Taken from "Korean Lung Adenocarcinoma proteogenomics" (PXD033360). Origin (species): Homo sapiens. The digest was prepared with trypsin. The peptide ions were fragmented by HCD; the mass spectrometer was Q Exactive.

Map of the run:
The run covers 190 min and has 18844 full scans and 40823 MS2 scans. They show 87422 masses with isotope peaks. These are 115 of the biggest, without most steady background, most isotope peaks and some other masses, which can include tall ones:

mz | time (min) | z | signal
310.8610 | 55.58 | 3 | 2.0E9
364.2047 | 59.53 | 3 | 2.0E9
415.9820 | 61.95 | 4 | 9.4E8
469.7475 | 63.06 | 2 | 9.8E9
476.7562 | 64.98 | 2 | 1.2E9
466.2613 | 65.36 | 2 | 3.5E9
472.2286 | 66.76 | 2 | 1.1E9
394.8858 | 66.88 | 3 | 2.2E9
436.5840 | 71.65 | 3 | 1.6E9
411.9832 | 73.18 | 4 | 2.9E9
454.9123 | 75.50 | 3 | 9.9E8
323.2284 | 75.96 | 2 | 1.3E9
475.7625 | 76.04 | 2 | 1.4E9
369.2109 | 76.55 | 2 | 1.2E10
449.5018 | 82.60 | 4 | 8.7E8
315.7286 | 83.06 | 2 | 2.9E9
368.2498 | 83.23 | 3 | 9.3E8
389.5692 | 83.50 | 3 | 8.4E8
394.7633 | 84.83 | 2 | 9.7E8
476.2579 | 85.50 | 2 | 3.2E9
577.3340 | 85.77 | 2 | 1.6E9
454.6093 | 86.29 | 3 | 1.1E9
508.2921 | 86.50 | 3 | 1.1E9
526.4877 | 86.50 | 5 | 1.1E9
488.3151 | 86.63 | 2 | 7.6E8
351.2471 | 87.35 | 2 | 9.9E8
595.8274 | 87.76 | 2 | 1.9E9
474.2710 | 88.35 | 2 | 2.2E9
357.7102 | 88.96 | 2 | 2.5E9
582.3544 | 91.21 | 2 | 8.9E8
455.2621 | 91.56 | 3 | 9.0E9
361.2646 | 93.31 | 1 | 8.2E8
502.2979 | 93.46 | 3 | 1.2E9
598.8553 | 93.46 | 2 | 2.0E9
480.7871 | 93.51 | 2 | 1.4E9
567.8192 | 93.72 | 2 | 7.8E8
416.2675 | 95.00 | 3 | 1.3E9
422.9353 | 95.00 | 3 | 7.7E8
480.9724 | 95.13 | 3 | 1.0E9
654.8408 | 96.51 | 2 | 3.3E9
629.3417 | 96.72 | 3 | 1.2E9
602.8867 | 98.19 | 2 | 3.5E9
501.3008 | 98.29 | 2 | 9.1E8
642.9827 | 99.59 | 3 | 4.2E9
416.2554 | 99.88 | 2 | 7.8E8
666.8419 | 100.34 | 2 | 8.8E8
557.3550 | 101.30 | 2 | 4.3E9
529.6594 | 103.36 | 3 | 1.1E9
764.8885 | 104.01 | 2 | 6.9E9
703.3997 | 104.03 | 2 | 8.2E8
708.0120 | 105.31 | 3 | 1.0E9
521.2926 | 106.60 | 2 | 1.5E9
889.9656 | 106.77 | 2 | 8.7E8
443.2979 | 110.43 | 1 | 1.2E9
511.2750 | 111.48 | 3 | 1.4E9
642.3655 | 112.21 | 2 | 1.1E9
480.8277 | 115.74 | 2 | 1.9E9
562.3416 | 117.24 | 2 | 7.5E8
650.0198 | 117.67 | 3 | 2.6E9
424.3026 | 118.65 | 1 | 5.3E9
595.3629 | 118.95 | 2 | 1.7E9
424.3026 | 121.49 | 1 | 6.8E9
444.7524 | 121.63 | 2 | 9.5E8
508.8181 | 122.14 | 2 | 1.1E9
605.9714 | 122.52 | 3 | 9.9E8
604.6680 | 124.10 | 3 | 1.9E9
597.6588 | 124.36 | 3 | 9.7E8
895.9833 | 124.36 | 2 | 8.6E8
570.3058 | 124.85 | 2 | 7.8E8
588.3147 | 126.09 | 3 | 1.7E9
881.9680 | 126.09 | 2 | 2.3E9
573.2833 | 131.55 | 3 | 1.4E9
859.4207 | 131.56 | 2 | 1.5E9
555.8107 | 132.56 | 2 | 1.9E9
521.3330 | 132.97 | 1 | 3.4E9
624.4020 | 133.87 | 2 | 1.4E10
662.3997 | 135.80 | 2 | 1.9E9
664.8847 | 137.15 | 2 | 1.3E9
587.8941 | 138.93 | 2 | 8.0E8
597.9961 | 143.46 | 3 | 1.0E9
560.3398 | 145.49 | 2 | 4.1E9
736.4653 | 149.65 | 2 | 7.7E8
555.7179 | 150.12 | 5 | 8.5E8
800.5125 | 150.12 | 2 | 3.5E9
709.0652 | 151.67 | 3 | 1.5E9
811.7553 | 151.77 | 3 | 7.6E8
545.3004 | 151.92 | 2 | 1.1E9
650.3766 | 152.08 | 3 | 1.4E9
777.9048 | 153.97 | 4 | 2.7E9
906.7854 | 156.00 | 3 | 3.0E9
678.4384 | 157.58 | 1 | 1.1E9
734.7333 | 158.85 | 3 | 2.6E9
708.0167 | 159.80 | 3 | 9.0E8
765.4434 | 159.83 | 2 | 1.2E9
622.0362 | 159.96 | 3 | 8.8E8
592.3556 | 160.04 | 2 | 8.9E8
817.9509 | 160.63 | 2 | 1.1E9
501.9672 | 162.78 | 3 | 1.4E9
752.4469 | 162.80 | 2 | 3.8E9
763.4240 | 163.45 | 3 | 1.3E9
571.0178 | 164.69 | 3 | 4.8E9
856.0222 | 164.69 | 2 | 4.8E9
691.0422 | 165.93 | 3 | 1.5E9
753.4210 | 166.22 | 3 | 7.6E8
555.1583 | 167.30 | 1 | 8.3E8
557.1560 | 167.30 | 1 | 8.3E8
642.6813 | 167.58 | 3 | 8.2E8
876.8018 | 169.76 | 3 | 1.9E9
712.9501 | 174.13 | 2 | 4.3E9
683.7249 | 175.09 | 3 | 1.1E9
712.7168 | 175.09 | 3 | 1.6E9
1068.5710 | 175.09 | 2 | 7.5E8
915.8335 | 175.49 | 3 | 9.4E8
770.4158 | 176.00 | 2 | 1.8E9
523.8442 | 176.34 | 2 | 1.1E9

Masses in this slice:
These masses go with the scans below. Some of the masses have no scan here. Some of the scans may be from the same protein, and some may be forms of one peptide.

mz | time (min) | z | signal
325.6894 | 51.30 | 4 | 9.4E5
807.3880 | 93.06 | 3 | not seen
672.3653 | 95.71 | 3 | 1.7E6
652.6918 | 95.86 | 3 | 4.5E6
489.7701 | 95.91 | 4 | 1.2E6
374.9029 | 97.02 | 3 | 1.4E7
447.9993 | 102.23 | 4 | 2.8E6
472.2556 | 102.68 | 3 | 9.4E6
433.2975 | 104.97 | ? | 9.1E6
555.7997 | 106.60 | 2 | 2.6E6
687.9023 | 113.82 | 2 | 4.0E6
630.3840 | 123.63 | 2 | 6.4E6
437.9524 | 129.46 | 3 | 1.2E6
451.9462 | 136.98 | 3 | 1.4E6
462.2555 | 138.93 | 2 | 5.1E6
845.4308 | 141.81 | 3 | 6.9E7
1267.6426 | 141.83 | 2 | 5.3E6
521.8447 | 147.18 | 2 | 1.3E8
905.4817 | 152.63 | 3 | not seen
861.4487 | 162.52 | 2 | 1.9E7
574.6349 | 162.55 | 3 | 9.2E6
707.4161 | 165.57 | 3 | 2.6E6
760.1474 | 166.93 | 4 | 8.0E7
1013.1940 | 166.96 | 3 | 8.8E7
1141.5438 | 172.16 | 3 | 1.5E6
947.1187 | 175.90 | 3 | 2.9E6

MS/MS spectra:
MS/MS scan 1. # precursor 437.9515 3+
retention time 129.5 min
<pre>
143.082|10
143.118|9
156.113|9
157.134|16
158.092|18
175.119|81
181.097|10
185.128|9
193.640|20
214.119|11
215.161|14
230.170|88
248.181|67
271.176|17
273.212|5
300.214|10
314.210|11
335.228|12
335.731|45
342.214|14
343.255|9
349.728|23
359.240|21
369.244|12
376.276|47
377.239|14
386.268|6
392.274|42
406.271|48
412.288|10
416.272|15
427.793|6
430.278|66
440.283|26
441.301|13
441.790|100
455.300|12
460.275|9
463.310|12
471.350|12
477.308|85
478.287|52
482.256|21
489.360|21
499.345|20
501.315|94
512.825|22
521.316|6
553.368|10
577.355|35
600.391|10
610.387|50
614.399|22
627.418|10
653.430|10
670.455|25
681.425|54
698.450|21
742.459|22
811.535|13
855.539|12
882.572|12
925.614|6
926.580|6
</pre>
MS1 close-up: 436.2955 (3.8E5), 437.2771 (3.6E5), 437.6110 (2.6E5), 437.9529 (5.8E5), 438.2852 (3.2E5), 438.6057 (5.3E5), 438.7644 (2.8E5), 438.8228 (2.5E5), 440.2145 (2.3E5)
Fragment matches:
int AA 143.082
int AL-CO 157.134
y1-NH3 158.092
y1 175.119
int AL 185.128
b1^2 193.640
int AAA 214.119
whole tag 230.170
y2-NH3 271.176
b4^2 314.210
y3-NH3 342.214
b5^2 349.728
y3 359.240
b1 386.268
b6^2 406.271
y4 430.278
b2-NH3 440.283
b7^2 441.790
b8^2 477.308
y5 501.315
b9^2 512.825
b3-NH3 553.368
b4-NH3 610.387
y6 614.399
b4 627.418
a5 670.455
b5-NH3 681.425
b5 698.450
y8 742.459
b6 811.535
y9 855.539
b7 882.572
y10 926.580
Plausible peptides:
1) [+229.1629]-RALGALAAALR [almost certain, 99%]
Protein: 2'-5'-oligoadenylate synthase 3 (OAS3, Q9Y6K5)

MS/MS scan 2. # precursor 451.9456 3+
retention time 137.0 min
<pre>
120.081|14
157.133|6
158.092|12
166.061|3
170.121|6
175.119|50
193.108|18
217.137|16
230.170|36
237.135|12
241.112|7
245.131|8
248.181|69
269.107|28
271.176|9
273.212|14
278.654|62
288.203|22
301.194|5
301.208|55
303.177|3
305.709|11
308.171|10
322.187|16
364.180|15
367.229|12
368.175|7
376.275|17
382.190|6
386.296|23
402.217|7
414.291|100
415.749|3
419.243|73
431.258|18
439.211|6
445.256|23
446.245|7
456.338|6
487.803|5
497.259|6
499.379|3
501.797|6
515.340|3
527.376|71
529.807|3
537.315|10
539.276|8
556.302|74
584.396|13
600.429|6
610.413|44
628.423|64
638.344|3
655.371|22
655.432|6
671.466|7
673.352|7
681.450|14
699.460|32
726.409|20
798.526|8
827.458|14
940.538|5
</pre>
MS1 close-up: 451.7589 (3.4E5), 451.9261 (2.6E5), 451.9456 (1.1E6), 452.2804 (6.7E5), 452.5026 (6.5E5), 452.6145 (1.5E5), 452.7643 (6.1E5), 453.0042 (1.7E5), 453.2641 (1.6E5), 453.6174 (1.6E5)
Fragment matches:
y1-NH3 158.092
y1 175.119
int MI-CO 217.137
whole tag 230.170
int VH 237.135
int HM-CO 241.112
int MI 245.131
int HM 269.107
y2-NH3 271.176
a1 273.212
y4^2 278.654
y2 288.203
b1 301.208
int AVH 308.171
int VHM 368.175
int HMI 382.190
a2 386.296
y3-NH3 402.217
b2 414.291
y3 419.243
int AVHM 439.211
a3 499.379
b3 527.376
y4-NH3 539.276
y4 556.302
a4 600.429
b4-H2O 610.413
b4 628.423
y5-NH3 638.344
y5 655.371
a5 671.466
b5-H2O 681.450
b5 699.460
y6 726.409
b6 798.526
y7 827.458
y8 940.538
Plausible peptides:
1) [+229.1629]-AILTAVHMIR [almost certain, 99%]
Protein: AP-1 complex subunit gamma-like 2 (AP1G2, O75843)

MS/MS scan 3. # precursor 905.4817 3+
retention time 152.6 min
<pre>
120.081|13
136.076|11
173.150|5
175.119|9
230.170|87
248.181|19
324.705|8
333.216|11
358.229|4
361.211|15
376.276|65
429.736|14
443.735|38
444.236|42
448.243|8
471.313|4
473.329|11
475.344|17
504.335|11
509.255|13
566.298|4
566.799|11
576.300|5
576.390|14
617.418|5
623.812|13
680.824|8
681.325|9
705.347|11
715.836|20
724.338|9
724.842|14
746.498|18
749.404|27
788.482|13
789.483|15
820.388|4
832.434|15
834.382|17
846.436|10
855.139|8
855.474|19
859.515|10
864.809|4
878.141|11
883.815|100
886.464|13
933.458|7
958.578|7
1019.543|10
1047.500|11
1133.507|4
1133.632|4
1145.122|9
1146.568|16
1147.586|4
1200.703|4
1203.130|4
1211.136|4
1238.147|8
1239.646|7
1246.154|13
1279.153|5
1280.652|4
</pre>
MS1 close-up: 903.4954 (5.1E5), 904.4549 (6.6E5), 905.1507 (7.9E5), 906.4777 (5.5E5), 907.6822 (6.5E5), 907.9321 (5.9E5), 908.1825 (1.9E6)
Fragment matches:
Imm-F 120.081
whole tag 230.170
a1 333.216
b1 361.211
y1 376.276
b2 448.243
y2 475.344
b3 576.300
y3 576.390
b4 705.347
y5 746.498
b5 834.382
b12^2 846.436
precursor-CH4SO^3 883.815
b6 933.458
y7-CH4SO 958.578
b7 1047.500
b8 1146.568
y9-CH4SO 1200.703
Plausible peptides:
1) [+229.1629]-MSQEEVNVFRLEM[+15.9949]EGITVK[+229.1629] as its M+1 isotope [almost certain, 99%]
Protein: Probable ATP-dependent RNA helicase DDX46 (DDX46, Q7L014)

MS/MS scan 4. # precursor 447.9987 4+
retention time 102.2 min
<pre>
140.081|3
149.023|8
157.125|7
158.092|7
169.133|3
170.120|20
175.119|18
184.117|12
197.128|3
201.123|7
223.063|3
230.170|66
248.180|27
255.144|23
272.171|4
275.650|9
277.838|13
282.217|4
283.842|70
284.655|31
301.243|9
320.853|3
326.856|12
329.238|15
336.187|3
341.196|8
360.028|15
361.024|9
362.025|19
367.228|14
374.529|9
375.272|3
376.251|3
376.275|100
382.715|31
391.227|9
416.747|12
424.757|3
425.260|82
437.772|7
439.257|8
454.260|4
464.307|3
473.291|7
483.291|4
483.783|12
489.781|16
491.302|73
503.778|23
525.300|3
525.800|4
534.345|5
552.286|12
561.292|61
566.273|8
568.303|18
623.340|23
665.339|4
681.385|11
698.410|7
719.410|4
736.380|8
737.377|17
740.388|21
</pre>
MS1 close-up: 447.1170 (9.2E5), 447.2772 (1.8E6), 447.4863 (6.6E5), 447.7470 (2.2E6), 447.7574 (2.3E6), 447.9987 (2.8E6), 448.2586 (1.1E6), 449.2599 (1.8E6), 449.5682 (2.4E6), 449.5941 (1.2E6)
Fragment matches:
b1^2 184.117
whole tag 230.170
b3-H2O^2 275.650
b3^2 284.655
b4^2 341.196
b1 367.228
y1 376.275
b2 454.260
y2-H2O 473.291
y2 491.302
b3 568.303
b4 681.385
y4 719.410
Plausible peptides:
1) [+229.1629]-HSNLM[+15.9949]LEDLDK[+229.1629] [about even, 55%]

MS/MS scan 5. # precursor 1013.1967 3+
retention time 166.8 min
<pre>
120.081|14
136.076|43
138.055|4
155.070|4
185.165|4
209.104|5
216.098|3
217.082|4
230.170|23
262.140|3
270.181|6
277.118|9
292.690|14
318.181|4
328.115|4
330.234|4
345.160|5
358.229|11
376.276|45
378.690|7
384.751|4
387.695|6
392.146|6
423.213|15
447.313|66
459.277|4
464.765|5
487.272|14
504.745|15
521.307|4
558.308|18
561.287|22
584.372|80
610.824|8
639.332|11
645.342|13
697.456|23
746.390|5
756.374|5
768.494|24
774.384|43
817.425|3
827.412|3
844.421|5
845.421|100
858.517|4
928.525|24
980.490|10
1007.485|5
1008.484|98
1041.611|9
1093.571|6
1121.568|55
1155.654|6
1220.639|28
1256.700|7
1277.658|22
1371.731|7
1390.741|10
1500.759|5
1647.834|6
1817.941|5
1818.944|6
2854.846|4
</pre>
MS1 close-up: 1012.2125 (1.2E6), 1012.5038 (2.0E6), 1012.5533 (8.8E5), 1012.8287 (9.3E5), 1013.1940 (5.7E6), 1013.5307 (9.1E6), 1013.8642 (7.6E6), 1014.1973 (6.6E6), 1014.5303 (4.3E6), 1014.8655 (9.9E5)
Fragment matches:
Imm-F 120.081
Imm-Y 136.076
int HA 209.104
int TN 216.098
int SE 217.082
whole tag 230.170
int LVG 270.181
int FE 277.118
y3^2 292.690
int GLF 318.181
a1 330.234
int LC[+57.0215]A 345.160
b1 358.229
y1 376.276
y5^2 384.751
int FED 392.146
y2 447.313
a2 459.277
y6^2 464.765
b2 487.272
y7^2 521.307
b3 558.308
y3 584.372
b4 645.342
y4 697.456
a5 746.390
b5-H2O 756.374
y5 768.494
b5 774.384
a6 817.425
b6-H2O 827.412
b6 845.421
y6 928.525
a7 980.490
b7 1008.484
y7 1041.611
a8 1093.571
b8 1121.568
y8 1155.654
b9 1220.639
y9 1256.700
b10 1277.658
y10 1371.731
b11 1390.741
y11 1500.759
y12 1647.834
y14 1817.941
y14 13C 1818.944
Plausible peptides:
1) [+229.1629]-QEASEAYLVGLFEDTNLC[+57.0215]AIHAK[+229.1629] [almost certain, 99%]
Protein: Histone H3.3 (H3-3A, P84243) (or a close relative)

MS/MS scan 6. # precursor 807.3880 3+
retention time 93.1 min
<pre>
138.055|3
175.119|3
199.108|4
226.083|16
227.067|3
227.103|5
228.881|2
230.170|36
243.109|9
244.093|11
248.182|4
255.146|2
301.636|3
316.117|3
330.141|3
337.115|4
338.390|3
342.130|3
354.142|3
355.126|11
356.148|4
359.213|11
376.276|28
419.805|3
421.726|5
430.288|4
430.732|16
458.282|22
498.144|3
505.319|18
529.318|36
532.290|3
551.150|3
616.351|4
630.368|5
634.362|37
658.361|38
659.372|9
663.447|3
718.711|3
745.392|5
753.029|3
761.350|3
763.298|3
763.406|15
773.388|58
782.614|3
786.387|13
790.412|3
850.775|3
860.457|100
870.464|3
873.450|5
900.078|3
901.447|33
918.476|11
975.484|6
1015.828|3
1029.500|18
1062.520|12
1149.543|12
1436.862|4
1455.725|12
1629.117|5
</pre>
Fragment matches:
int PE-CO 199.108
int PE 227.103
whole tag 230.170
int QN 243.109
int N[+0.9840]Q 244.093
int NQS 330.141
int DPE 342.130
int PEE 356.148
b1 359.213
y1 376.276
y5-H2O^2 421.726
a2 430.288
y5^2 430.732
b2 458.282
y2 505.319
b3 529.318
y3-H2O 616.351
a4 630.368
y3 634.362
b4 658.361
y4-H2O 745.392
y4 763.406
b5 773.388
y5 860.457
a6 873.450
b6 901.447
y6 975.484
b7 1029.500
y7 1062.520
y8 1149.543
Plausible peptides:
1) [+229.1629]-EVAEN[+0.9840]QQNQSSDPEEEK[+229.1629] [almost certain, 98%]
Protein: Band 4.1-like protein 2 (EPB41L2, O43491)

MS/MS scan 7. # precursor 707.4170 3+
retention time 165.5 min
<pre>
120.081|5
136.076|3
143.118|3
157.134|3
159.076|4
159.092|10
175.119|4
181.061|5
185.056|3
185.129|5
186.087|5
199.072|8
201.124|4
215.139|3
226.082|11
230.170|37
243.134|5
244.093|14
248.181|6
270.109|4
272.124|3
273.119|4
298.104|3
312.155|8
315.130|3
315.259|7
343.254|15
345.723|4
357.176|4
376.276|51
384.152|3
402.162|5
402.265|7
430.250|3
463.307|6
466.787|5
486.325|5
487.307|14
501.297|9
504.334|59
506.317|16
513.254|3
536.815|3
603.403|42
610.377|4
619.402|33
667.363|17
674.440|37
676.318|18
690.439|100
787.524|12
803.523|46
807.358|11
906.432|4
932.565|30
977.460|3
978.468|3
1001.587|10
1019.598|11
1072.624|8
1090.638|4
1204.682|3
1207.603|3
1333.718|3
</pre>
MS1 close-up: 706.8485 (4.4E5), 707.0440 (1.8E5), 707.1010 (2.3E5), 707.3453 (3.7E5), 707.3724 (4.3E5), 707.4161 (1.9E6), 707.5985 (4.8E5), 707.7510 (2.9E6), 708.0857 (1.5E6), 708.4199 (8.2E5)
Fragment matches:
Imm-Y 136.076
int LA-CO 157.134
int SA 159.076
int LA 185.129
int AN 186.087
int IE-CO 215.139
int NE-H2O 226.082
whole tag 230.170
int IE 243.134
int NE 244.093
int SAN 273.119
int ANE 315.130
a1 315.259
b1 343.254
int NEL 357.176
y1 376.276
int ESAN 402.162
y2-H2O 486.325
y2-NH3 487.307
y2 504.334
b2 506.317
y3 603.403
b3 619.402
y4 674.440
b4 690.439
y5 787.524
b5 803.523
b6 932.565
b7-H2O 1001.587
b7 1019.598
b8-H2O 1072.624
b8 1090.638
b9 1204.682
b10 1333.718
Plausible peptides:
1) [+229.1629]-IYLAIESANELAVQK[+229.1629] [almost certain, 99%]
Protein: Probable ATP-dependent RNA helicase DDX46 (DDX46, Q7L014)

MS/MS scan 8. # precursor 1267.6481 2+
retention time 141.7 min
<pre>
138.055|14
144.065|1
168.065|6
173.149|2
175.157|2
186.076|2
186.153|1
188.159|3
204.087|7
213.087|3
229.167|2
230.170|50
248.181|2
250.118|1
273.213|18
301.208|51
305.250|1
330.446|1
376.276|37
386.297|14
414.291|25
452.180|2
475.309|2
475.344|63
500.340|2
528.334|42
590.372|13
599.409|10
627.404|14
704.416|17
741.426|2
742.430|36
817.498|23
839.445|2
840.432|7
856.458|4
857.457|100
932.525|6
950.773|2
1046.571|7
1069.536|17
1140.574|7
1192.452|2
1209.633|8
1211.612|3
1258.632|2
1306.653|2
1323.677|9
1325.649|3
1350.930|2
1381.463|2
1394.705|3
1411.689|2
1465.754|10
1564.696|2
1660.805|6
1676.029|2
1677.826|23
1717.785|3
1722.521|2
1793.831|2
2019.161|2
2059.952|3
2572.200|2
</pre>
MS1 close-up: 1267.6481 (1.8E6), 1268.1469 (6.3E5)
Fragment matches:
int DP 213.087
whole tag 230.170
a1 273.213
b1 301.208
y1 376.276
a2 386.297
b2 414.291
y2 475.344
a3 500.340
b3 528.334
y3 590.372
a4 599.409
b4 627.404
y4 704.416
b5 742.430
y5 817.498
b6-H2O 839.445
b6-NH3 840.432
b6 857.457
y6 932.525
y7 1046.571
b8 1069.536
b9 1140.574
y8 1209.633
b10 1211.612
precursor-H2O^2 1258.632
y9-NH3 1306.653
y9 1323.677
b11 1325.649
y10 1394.705
y11 1465.754
y13-NH3 1660.805
y13 1677.826
b14 1717.785
b17 2059.952
Plausible peptides:
1) [+229.1629]-AINVDDPDAANYNDINDVK[+229.1629] [almost certain, 99%]
Protein: Inorganic pyrophosphatase (PPA1, Q15181)

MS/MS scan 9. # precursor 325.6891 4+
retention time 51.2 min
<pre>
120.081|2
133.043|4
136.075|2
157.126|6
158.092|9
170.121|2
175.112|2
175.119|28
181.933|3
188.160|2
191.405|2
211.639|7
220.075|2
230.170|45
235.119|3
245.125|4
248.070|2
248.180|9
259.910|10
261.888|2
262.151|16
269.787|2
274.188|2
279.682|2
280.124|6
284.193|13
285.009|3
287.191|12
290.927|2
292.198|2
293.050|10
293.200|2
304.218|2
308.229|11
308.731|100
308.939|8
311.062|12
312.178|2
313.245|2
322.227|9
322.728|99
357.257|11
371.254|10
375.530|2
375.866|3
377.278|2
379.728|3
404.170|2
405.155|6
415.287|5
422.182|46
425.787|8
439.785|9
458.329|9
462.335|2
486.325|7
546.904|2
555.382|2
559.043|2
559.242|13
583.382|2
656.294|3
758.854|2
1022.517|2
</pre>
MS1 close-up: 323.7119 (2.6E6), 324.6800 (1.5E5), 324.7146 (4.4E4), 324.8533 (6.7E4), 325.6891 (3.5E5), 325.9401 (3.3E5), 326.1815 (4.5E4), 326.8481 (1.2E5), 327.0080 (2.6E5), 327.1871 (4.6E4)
Fragment matches:
Imm-C(cam) 133.043
y1-NH3 158.092
y1 175.119
int C[+57.0215]S-CO 220.075
whole tag 230.170
int PH 235.119
y2-NH3 245.125
int C[+57.0215]S 248.070
y2 262.151
y4^2 280.124
b1 287.191
b2^2 322.728
b3^2 371.254
y3-H2O 404.170
y3-NH3 405.155
y3 422.182
b4^2 439.785
y4 559.242
y5 656.294
Plausible peptides:
1) [+229.1629]-GK[+229.1629]PHC[+57.0215]SR [almost certain, 99%]
Protein: Large ribosomal subunit protein eL6 (RPL6, Q02878)

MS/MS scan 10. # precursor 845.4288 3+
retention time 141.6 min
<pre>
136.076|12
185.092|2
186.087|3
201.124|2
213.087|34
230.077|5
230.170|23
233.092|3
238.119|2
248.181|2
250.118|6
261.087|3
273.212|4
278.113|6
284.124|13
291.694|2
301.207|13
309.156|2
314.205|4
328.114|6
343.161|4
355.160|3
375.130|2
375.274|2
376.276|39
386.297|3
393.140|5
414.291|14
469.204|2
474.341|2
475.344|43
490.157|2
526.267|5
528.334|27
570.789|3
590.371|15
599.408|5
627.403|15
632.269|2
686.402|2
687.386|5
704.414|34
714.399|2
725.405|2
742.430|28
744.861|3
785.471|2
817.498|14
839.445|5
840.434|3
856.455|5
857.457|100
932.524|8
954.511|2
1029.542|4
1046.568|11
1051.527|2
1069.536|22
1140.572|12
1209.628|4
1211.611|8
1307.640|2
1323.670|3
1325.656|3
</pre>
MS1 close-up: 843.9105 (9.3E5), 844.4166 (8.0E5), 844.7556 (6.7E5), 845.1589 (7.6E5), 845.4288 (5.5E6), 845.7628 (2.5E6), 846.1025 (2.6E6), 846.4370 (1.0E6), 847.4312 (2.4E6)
The same neutral mass as scan 8, in a different charge state and at about the same time. Recurring here: scan 8's y2, y3, y4, y5, y6, y7, y8 and y9.
Fragment matches:
Imm-Y 136.076
int DP-CO 185.092
int AN 186.087
int DP 213.087
int ND 230.077
whole tag 230.170
int NY-CO 250.118
a1 273.212
int NY 278.113
int PDA 284.124
b1 301.207
int DDP 328.114
int NDI 343.161
int PDAA 355.160
y1 376.276
a2 386.297
int YND 393.140
b2 414.291
int PDAAN 469.204
y2 475.344
b3 528.334
y3 590.371
a4 599.408
b4 627.403
int PDAANY 632.269
y4-H2O 686.402
y4-NH3 687.386
y4 704.414
b5-NH3 725.405
b5 742.430
y5 817.498
b6-H2O 839.445
b6-NH3 840.434
b6 857.457
y6 932.524
b7 954.511
y7-NH3 1029.542
y7 1046.568
b8-H2O 1051.527
b8 1069.536
b9 1140.572
y8 1209.628
b10 1211.611
b11-H2O 1307.640
y9 1323.670
b11 1325.656
Plausible peptides:
1) [+229.1629]-AINVDDPDAANYNDINDVK[+229.1629] [almost certain, 99%]
Protein: Inorganic pyrophosphatase (PPA1, Q15181)

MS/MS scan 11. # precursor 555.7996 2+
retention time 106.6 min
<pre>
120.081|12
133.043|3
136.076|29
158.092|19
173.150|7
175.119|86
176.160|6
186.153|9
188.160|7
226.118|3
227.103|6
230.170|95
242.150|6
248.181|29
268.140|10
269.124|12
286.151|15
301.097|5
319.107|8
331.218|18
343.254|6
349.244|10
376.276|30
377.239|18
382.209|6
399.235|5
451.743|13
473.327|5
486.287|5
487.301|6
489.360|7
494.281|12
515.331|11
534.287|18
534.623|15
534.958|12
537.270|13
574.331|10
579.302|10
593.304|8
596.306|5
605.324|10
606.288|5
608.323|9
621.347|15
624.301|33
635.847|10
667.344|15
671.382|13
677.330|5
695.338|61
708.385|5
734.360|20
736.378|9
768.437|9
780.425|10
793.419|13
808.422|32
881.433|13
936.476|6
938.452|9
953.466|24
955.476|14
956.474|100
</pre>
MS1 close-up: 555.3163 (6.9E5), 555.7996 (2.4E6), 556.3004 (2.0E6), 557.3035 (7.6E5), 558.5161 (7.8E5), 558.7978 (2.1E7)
Fragment matches:
Imm-F 120.081
Imm-C(cam) 133.043
y1-NH3 158.092
y1 175.119
whole tag 230.170
y2-NH3 286.151
int C[+57.0215]SA-H2O 301.097
int C[+57.0215]SA 319.107
a1 349.244
b1 377.239
y3-NH3 399.235
y4 487.301
b2 537.270
y5 574.331
a3 596.306
b3-H2O 606.288
b3 624.301
a4 667.344
b4-H2O 677.330
b4 695.338
y6 734.360
a5 780.425
b5 808.422
b6 936.476
Plausible peptides:
1) [+229.1629]-FC[+57.0215]SALQR [almost certain, 99%]
Protein: Maestro heat-like repeat-containing protein family member 1 (MROH1, Q8NDA8)

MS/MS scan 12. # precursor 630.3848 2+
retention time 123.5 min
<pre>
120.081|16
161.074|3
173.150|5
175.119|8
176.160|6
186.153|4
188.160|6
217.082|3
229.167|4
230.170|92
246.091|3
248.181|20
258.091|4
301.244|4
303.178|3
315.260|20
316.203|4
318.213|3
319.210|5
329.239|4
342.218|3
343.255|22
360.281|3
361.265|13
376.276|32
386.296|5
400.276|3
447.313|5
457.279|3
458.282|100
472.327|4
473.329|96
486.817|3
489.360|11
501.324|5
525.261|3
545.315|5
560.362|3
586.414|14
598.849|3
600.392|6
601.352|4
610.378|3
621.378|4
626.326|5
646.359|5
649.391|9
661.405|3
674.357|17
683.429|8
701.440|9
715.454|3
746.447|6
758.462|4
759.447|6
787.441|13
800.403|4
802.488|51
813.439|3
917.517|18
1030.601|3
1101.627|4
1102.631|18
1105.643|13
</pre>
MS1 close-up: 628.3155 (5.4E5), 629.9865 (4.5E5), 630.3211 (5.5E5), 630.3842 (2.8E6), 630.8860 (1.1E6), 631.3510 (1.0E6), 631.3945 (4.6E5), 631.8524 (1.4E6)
Fragment matches:
int SE 217.082
whole tag 230.170
a1 315.260
b1 343.255
y1 376.276
b2 458.282
y2 473.329
b3 545.315
y3 586.414
precursor-H2O^2 621.378
a4 646.359
b4 674.357
y4 715.454
a5 759.447
b5 787.441
y5 802.488
y6 917.517
Plausible peptides:
1) [+229.1629]-IDSELPK[+229.1629] [about even, 45%]
2) [+229.1629]-DLSELPK[+229.1629] [less likely, 20%]
3) [+229.1629]-DISELPK[+229.1629] [less likely, 10%]

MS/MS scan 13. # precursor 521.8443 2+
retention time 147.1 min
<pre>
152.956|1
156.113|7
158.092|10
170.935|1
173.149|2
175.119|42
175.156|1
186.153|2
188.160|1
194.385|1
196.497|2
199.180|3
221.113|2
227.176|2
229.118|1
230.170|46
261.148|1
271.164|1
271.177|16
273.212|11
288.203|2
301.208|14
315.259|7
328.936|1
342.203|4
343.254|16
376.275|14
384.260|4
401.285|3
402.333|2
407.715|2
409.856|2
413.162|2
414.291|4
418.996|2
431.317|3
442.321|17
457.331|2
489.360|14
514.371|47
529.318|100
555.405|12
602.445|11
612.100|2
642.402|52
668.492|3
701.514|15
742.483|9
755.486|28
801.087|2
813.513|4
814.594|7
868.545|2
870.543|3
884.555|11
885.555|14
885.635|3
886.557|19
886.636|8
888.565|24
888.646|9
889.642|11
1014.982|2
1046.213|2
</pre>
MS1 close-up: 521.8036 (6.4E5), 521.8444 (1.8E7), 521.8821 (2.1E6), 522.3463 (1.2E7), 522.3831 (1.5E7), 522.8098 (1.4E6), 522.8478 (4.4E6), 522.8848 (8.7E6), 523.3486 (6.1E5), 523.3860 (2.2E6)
Fragment matches:
y1-NH3 158.092
y1 175.119
int II-CO 199.180
int II 227.176
int ID 229.118
whole tag 230.170
y2-NH3 271.177
a1 273.212
y2 288.203
b1 301.208
int IDI 342.203
y3-NH3 384.260
y3 401.285
b2 414.291
y4 514.371
b3 529.318
b4 642.402
y6 742.483
b5 755.486
Plausible peptides:
1) [+229.1629]-AIDIILR [highly likely, 90%]
2) [+229.1629]-ALDILIR [less likely, 5%]
Protein: 2'-5'-oligoadenylate synthase 3 (OAS3, Q9Y6K5) (or a close relative)

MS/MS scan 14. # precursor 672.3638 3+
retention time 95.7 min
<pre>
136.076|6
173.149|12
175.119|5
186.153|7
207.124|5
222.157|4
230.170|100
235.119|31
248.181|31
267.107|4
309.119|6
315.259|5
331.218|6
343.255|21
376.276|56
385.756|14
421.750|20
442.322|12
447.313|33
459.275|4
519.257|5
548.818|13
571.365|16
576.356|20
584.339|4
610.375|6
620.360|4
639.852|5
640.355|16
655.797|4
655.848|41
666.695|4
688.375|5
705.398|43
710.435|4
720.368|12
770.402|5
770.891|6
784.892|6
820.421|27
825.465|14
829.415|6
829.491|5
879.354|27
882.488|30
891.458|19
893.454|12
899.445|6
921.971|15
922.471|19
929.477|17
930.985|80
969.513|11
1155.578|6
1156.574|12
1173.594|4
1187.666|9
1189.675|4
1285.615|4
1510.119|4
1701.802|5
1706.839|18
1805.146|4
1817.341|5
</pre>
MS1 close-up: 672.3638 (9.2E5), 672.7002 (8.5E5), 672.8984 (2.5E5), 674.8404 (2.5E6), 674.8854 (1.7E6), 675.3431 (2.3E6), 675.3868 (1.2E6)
Fragment matches:
whole tag 230.170
a1 315.259
b1 343.255
y1 376.276
b5^2 421.750
b2 442.322
y2 447.313
b3 571.365
y3 576.356
b10^2 655.848
precursor-NH3^3 666.695
y4-NH3 688.375
y4 705.398
b4-NH3 710.435
b11^2 720.368
b12^2 784.892
y5 820.421
b5-NH3 825.465
b6-NH3 882.488
y6 891.458
y9-H2O 1155.578
y9-NH3 1156.574
y9 1173.594
Plausible peptides:
1) [+229.1629]-LVERDGPQADEEAK[+229.1629] [almost certain, 99%]
Protein: AP-1 complex subunit gamma-like 2 (AP1G2, O75843)

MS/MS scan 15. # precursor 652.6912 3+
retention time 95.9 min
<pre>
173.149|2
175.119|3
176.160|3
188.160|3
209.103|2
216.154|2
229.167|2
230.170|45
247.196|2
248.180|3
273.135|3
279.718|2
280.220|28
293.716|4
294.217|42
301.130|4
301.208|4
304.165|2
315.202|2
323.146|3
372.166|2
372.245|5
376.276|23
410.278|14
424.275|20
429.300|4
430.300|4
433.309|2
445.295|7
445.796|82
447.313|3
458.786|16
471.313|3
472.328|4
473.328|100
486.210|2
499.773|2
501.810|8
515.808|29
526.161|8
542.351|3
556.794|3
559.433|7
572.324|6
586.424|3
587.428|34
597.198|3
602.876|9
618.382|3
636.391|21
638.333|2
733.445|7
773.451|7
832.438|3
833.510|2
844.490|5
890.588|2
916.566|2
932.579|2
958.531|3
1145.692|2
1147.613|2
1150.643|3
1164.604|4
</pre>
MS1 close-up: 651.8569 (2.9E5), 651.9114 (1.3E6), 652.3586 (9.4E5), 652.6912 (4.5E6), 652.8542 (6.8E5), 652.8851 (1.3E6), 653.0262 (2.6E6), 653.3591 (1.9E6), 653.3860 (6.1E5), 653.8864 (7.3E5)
Fragment matches:
int AH 209.103
whole tag 230.170
int HY-CO 273.135
b1^2 294.217
int HY 301.130
int NAH 323.146
int AHY 372.166
y1 376.276
b3^2 424.275
y2 473.328
int NAHY 486.210
b4^2 499.773
int PYC[+47.9847]N 526.161
b5^2 556.794
a1 559.433
b1 587.428
int PYC[+47.9847]NA 597.198
y3-H2O 618.382
y3 636.391
y4 773.451
y5 844.490
y6 958.531
Plausible peptides:
1) [+229.1629]-K[+229.1629]PYC[+47.9847]NAHYPK[+229.1629] [highly likely, 90%]
Protein: LIM and SH3 domain protein 1 (LASP1, Q14847) (or a close relative)

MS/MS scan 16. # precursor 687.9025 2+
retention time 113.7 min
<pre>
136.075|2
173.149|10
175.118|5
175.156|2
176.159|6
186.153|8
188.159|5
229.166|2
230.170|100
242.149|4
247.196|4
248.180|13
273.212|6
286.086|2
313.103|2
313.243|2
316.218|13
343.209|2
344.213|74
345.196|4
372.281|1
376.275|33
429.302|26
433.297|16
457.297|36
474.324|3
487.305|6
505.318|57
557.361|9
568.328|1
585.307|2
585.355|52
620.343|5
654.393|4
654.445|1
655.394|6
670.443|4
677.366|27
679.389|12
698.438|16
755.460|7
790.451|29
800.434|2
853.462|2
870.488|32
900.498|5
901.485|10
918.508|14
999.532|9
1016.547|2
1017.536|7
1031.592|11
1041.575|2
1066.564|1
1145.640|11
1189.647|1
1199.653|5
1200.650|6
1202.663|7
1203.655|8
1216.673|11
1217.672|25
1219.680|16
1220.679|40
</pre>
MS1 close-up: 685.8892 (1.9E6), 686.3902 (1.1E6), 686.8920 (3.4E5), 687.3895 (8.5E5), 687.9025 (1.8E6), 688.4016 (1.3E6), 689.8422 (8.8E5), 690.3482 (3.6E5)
Fragment matches:
whole tag 230.170
int IQ 242.149
a1 316.218
b1 344.213
y1 376.275
a2 429.302
b2 457.297
y2-H2O 487.305
y2 505.318
a3 557.361
b3-NH3 568.328
b3 585.355
y3 620.343
a4 670.443
y4 677.366
precursor-NH3^2 679.389
b4 698.438
b5 755.460
y5 790.451
b6-NH3 853.462
b6 870.488
y6-H2O 900.498
y6-NH3 901.485
y6 918.508
b7 999.532
y7 1031.592
Plausible peptides:
1) [+229.1629]-NIQLGDEK[+229.1629] [almost certain, 99%]
Protein: Myotubularin-related protein 10 (MTMR10, Q9NXD2)

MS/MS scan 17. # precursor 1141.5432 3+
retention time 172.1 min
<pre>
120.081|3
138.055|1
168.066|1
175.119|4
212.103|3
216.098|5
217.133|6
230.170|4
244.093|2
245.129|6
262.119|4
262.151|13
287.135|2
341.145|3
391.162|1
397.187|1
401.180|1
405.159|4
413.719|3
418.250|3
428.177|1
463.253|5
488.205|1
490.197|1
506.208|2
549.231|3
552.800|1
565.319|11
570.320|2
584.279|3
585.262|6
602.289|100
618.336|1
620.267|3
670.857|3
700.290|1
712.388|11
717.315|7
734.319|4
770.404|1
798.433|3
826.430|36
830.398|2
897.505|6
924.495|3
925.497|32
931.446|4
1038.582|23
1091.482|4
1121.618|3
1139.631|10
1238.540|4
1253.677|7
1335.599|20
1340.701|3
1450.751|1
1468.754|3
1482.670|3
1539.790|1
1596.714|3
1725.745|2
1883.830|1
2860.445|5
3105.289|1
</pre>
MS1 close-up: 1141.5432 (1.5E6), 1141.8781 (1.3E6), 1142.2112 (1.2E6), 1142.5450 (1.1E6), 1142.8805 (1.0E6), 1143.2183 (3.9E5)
Fragment matches:
Imm-F 120.081
y1 175.119
int PN 212.103
int TN 216.098
int FP-CO 217.133
whole tag 230.170
int EN 244.093
int FP 245.129
int FN 262.119
y2 262.151
int SQA 287.135
int PNE 341.145
int ENF 391.162
int NSQA 401.180
int PFC[+57.0215] 405.159
b2 418.250
int PNES 428.177
y4-NH3 488.205
int C[+57.0215]TID 490.197
int PFC[+57.0215]T 506.208
b3 565.319
y5-H2O 584.279
y5-NH3 585.262
y5 602.289
y6-NH3 700.290
b4 712.388
y6 717.315
int PFC[+57.0215]TID 734.319
a5 798.433
b5 826.430
y7 830.398
a6 897.505
b6 925.497
y8 931.446
b7 1038.582
y9 1091.482
b8-H2O 1121.618
b8 1139.631
y10 1238.540
b9 1253.677
y11 1335.599
b10 1340.701
b11-H2O 1450.751
b11 1468.754
y12 1482.670
b12 1539.790
y13 1596.714
y14 1725.745
y16 1883.830
Plausible peptides:
1) [+229.1629]-STFFNVLTNSQASAENFPFC[+57.0215]TIDPNESR [almost certain, 99%]
Protein: Obg-like ATPase 1 (OLA1, Q9NTK5)

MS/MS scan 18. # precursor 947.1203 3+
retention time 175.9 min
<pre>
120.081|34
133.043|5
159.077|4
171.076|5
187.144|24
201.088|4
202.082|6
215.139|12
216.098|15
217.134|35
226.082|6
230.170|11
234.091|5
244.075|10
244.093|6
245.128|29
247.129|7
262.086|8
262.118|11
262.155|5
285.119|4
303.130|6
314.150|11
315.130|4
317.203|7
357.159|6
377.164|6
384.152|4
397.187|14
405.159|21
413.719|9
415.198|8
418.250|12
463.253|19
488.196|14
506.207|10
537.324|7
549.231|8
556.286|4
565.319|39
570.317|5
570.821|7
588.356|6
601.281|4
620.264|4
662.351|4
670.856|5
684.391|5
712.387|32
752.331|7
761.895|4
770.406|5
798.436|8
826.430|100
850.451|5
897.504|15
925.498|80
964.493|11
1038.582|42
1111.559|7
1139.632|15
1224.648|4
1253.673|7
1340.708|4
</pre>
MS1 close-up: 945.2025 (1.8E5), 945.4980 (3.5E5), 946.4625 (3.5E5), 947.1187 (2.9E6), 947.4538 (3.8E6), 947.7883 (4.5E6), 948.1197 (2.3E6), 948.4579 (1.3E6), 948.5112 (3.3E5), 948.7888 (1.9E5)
Compared with scan 17, this peptide measures about 583.27 Da lighter. Shared peaks include that scan's b3, b4, b5, b6, b7, b8, b9 and b10. Shifted by that mass: that scan's y7 to 247.129 (y2 here), y11 to 752.331 (y6 here).
Fragment matches:
Imm-F 120.081
Imm-C(cam) 133.043
int AS 159.077
int LT-CO 187.144
int AE 201.088
int NS 202.082
int LT 215.139
int TN 216.098
int FP-CO 217.134
int EN-H2O 226.082
whole tag 230.170
int C[+57.0215]T-CO 234.091
int C[+57.0215]T-H2O 244.075
int EN 244.093
int FP 245.128
y2 247.129
int C[+57.0215]T 262.086
int FN 262.118
int TNS-H2O 285.119
int TNS 303.130
int AEN 315.130
b1 317.203
int PFC[+57.0215] 405.159
b2 418.250
int PFC[+57.0215]T 506.207
a3 537.324
b3 565.319
a4 684.391
b4 712.387
y6 752.331
a5 798.436
b5 826.430
a6 897.504
b6 925.498
b7 1038.582
b8 1139.632
b9 1253.673
b10 1340.708
Plausible peptides:
1) [+229.1629]-STFFNVLTNSQASAENFPFC[+57.0215]TID [almost certain, 99%]
Protein: Obg-like ATPase 1 (OLA1, Q9NTK5)

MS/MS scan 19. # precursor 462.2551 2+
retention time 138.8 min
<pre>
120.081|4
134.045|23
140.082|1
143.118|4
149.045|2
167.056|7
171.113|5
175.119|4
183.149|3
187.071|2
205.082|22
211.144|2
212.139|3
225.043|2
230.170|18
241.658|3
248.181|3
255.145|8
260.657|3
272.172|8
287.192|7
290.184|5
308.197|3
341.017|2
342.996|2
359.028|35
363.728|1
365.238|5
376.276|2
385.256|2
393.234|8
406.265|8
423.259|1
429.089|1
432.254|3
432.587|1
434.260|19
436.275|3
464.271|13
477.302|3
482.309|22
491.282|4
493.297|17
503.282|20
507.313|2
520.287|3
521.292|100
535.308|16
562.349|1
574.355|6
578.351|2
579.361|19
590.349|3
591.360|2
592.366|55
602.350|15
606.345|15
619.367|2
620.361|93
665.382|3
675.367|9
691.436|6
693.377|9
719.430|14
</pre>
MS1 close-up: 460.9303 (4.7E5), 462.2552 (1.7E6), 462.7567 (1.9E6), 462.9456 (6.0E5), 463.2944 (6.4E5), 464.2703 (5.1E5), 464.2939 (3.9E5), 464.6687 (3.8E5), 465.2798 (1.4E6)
Fragment matches:
Imm-F 120.081
y1 134.045
int VA-CO 143.118
int VA 171.113
y2-H2O 187.071
y2 205.082
whole tag 230.170
b1 287.192
a2 406.265
b2 434.260
a3 493.297
b3-H2O 503.282
b3 521.292
a4 592.366
b4-H2O 602.350
b4 620.361
a5 691.436
b5 719.430
Plausible peptides:
1) [+229.1629]-GFSVVAD [almost certain, 98%]
Protein: LIM and SH3 domain protein 1 (LASP1, Q14847)

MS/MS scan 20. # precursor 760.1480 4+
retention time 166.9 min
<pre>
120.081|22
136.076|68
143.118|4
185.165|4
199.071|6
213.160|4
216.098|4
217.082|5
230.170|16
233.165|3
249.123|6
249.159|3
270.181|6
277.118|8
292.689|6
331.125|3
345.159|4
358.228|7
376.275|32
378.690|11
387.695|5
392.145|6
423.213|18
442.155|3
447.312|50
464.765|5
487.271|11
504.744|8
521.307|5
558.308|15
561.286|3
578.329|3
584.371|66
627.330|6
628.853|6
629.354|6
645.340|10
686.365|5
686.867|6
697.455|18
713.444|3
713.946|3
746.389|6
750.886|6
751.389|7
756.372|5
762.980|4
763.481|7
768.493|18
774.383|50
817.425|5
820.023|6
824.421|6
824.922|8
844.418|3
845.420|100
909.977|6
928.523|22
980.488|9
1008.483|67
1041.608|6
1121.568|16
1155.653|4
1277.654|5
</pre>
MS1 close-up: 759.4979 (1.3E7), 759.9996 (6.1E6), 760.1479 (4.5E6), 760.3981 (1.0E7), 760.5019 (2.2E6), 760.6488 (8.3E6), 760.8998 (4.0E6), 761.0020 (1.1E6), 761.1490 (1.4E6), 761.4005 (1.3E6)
The same neutral mass as scan 5, in a different charge state and at about the same time. Recurring here: that scan's y3^2, y4, y5, y6, y6^2, y7, y7^2 and y8.
Fragment matches:
Imm-F 120.081
Imm-Y 136.076
int LV-CO 185.165
int SE-H2O 199.071
int LV 213.160
int TN 216.098
int SE 217.082
whole tag 230.170
int FE-CO 249.123
int LVG 270.181
int FE 277.118
y3^2 292.689
int DTN 331.125
int LC[+57.0215]A 345.159
b1 358.228
y1 376.275
int FED 392.145
y2 447.312
y6^2 464.765
b2 487.271
y7^2 521.307
b3 558.308
y8^2 578.329
y3 584.371
b4-H2O 627.330
y9^2 628.853
y9^2 13C 629.354
b4 645.340
y10^2 686.365
y10^2 13C 686.867
y4 697.455
a5 746.389
y11^2 750.886
y11^2 13C 751.389
b5-H2O 756.372
y5 768.493
b5 774.383
a6 817.425
y12^2 824.421
y12^2 13C 824.922
b6 845.420
y6 928.523
a7 980.488
b7 1008.483
y7 1041.608
b8 1121.568
y8 1155.653
b10 1277.654
Plausible peptides:
1) [+229.1629]-QEASEAYLVGLFEDTNLC[+57.0215]AIHAK[+229.1629] [almost certain, 99%]
Protein: Histone H3.3 (H3-3A, P84243) (or a close relative)

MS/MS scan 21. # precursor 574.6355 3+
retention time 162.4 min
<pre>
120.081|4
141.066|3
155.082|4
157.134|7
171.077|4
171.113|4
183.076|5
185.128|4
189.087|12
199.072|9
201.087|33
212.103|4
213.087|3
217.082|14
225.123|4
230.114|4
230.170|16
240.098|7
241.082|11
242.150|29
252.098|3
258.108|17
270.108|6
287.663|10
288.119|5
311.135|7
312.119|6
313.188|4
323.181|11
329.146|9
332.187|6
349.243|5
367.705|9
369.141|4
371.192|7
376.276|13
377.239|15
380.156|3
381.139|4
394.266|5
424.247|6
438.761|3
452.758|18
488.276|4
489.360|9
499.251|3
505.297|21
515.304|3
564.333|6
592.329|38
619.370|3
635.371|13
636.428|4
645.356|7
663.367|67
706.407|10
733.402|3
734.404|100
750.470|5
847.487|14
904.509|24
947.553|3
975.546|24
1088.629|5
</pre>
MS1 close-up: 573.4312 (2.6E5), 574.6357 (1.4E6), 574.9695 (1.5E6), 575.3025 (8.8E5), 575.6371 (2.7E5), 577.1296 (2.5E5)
Fragment matches:
Imm-F 120.081
int AI-CO 157.134
int IG 171.113
int AI 185.128
int SE-CO 189.087
int SE-H2O 199.072
y2-H2O 201.087
int SAA-H2O 212.103
int SE 217.082
int SAA 230.114
whole tag 230.170
int QE-H2O 240.098
int LQ 242.150
int QE 258.108
y3-H2O 288.119
int QEA-H2O 311.135
int ALQ 313.188
int QEA 329.146
a1 349.243
int LQE 371.192
b1 377.239
b2 505.297
a3 564.333
b3 592.329
a4 635.371
b4-H2O 645.356
b4 663.367
a5 706.407
b5 734.404
b6 847.487
b7 904.509
a8 947.553
b8 975.546
b9 1088.629
Plausible peptides:
1) [+229.1629]-FQSAAIGALQEASEA [almost certain, 99%]
Protein: Histone H3.3 (H3-3A, P84243) (or a close relative)

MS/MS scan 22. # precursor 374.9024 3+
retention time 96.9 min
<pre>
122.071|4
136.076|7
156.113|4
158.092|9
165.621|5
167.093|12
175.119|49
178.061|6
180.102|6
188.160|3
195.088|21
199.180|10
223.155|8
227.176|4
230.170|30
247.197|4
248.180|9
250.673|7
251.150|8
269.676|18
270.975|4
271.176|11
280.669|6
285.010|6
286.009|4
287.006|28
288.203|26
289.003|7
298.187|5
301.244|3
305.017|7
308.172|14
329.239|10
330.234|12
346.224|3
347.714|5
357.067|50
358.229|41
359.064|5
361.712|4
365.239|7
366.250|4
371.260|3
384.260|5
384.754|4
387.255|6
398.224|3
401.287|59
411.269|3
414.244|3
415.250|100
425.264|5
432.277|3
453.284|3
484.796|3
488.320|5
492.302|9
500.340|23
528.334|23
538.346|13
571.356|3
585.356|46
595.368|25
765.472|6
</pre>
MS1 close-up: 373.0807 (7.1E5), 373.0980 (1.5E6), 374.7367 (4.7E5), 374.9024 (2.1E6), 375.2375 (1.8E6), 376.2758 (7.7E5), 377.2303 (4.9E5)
Fragment matches:
y1-NH3 158.092
int GH-CO 167.093
y1 175.119
int GH 195.088
int LL-CO 199.180
int HL-CO 223.155
int LL 227.176
whole tag 230.170
int HL 251.150
y4^2 269.676
y2-NH3 271.176
y2 288.203
y5^2 298.187
int IGH 308.172
a1 330.234
b1 358.229
b5^2 361.712
y3-NH3 384.260
a2 387.255
b2-NH3 398.224
y3 401.287
b2 415.250
a3 500.340
b3 528.334
y4 538.346
b4 585.356
y5 595.368
y7 765.472
Plausible peptides:
1) [+229.1629]-QGIGHLLR [almost certain, 99%]
Protein: Spartin (SPART, Q8N0X7)

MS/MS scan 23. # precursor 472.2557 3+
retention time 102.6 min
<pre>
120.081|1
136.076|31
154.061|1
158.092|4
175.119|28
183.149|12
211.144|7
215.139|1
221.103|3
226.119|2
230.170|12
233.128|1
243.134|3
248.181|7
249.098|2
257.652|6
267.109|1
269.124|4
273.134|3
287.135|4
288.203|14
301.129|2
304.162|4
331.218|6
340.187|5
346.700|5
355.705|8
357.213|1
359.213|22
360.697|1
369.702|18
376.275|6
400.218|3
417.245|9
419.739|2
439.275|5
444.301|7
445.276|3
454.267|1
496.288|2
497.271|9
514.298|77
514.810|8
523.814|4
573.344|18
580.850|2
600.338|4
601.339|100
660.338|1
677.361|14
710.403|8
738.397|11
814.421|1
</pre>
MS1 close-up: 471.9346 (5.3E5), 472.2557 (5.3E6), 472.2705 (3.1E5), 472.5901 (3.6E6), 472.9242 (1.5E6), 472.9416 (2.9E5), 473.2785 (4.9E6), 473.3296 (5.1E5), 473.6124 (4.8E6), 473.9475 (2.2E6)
Fragment matches:
Imm-Y 136.076
y1-NH3 158.092
y1 175.119
int PL-CO 183.149
int PL 211.144
int LE-CO 215.139
whole tag 230.170
int LE 243.134
int EH-H2O 249.098
y4^2 257.652
int EH 267.109
int HY-CO 273.134
y2-NH3 287.135
int HY 301.129
y2 304.162
a1 331.218
int PLE 340.187
b1 359.213
b4-H2O^2 360.697
b4^2 369.702
y3-NH3 400.218
y3 417.245
a2 444.301
y4-H2O 496.288
y4-NH3 497.271
y4 514.298
a3 573.344
b3 601.339
y5-NH3 660.338
y5 677.361
a4 710.403
b4 738.397
y6 814.421
Plausible peptides:
1) [+229.1629]-ELEHYPLER [almost certain, 99%]
Protein: [F-actin]-monooxygenase MICAL2 (MICAL2, O94851)

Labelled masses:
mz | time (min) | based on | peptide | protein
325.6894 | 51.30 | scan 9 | [+229.1629]-GK[+229.1629]PHC[+57.0215]SR | RPL6
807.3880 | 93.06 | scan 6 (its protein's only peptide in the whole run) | [+229.1629]-EVAEN[+0.9840]QQNQSSDPEEEK[+229.1629] | EPB41L2 (rests on one peptide)
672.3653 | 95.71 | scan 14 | [+229.1629]-LVERDGPQADEEAK[+229.1629] | AP1G2
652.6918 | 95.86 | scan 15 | [+229.1629]-K[+229.1629]PYC[+47.9847]NAHYPK[+229.1629] | LASP1 (or a close relative)
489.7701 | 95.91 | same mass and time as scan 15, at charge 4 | [+229.1629]-K[+229.1629]PYC[+47.9847]NAHYPK[+229.1629] | LASP1 (or a close relative)
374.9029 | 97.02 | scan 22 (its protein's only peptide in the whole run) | [+229.1629]-QGIGHLLR | SPART (rests on one peptide)
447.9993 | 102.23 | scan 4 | [+229.1629]-HSNLM[+15.9949]LEDLDK[+229.1629] (uncertain) | -
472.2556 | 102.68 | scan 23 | [+229.1629]-ELEHYPLER | MICAL2
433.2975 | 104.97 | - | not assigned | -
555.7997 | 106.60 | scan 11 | [+229.1629]-FC[+57.0215]SALQR | MROH1
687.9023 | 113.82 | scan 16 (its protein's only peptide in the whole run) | [+229.1629]-NIQLGDEK[+229.1629] | MTMR10 (rests on one peptide)
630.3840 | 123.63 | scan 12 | [+229.1629]-IDSELPK[+229.1629] (only a guess) | -
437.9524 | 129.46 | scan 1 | [+229.1629]-RALGALAAALR | OAS3
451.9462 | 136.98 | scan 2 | [+229.1629]-AILTAVHMIR | AP1G2
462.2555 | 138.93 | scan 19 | [+229.1629]-GFSVVAD | LASP1
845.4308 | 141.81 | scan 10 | [+229.1629]-AINVDDPDAANYNDINDVK[+229.1629] | PPA1
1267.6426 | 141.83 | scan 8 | [+229.1629]-AINVDDPDAANYNDINDVK[+229.1629] | PPA1
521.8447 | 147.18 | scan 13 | [+229.1629]-AIDIILR | OAS3 (or a close relative)
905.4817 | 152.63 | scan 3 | [+229.1629]-MSQEEVNVFRLEM[+15.9949]EGITVK[+229.1629] as its M+1 isotope | DDX46
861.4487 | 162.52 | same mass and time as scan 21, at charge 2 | [+229.1629]-FQSAAIGALQEASEA | H3-3A (or a close relative)
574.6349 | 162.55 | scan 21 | [+229.1629]-FQSAAIGALQEASEA | H3-3A (or a close relative)
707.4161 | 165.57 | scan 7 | [+229.1629]-IYLAIESANELAVQK[+229.1629] | DDX46
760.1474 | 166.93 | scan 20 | [+229.1629]-QEASEAYLVGLFEDTNLC[+57.0215]AIHAK[+229.1629] | H3-3A (or a close relative)
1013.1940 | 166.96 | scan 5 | [+229.1629]-QEASEAYLVGLFEDTNLC[+57.0215]AIHAK[+229.1629] | H3-3A (or a close relative)
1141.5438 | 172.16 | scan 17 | [+229.1629]-STFFNVLTNSQASAENFPFC[+57.0215]TIDPNESR | OLA1
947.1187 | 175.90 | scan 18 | [+229.1629]-STFFNVLTNSQASAENFPFC[+57.0215]TID | OLA1

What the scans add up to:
- Scans 1 and 13: 2 peptides of 2'-5'-oligoadenylate synthase 3 (OAS3, Q9Y6K5). These scans cover residues 31-41 and 437-443 of its 1087 residues. 1 of the peptides could also come from a close relative.
- Scans 2 and 14: 2 peptides of AP-1 complex subunit gamma-like 2 (AP1G2, O75843). These scans cover residues 158-167 and 587-600 of its 785 residues.
- Scans 3 and 7: 2 peptides of Probable ATP-dependent RNA helicase DDX46 (DDX46, Q7L014). These scans cover residues 345-363 and 986-1000 of its 1031 residues.
- Scans 5, 20 and 21: 2 peptides of Histone H3.3 (H3-3A, P84243). These scans cover residues 85-116 of its 136 residues. Each could also come from a close relative.
- Scans 15 and 19: 2 peptides of LIM and SH3 domain protein 1 (LASP1, Q14847). These scans cover residues 50-59 and 97-103 of its 261 residues. 1 of the peptides could also come from a close relative.
- Scans 17 and 18: 2 peptides of Obg-like ATPase 1 (OLA1, Q9NTK5). These scans cover residues 36-63 of its 396 residues.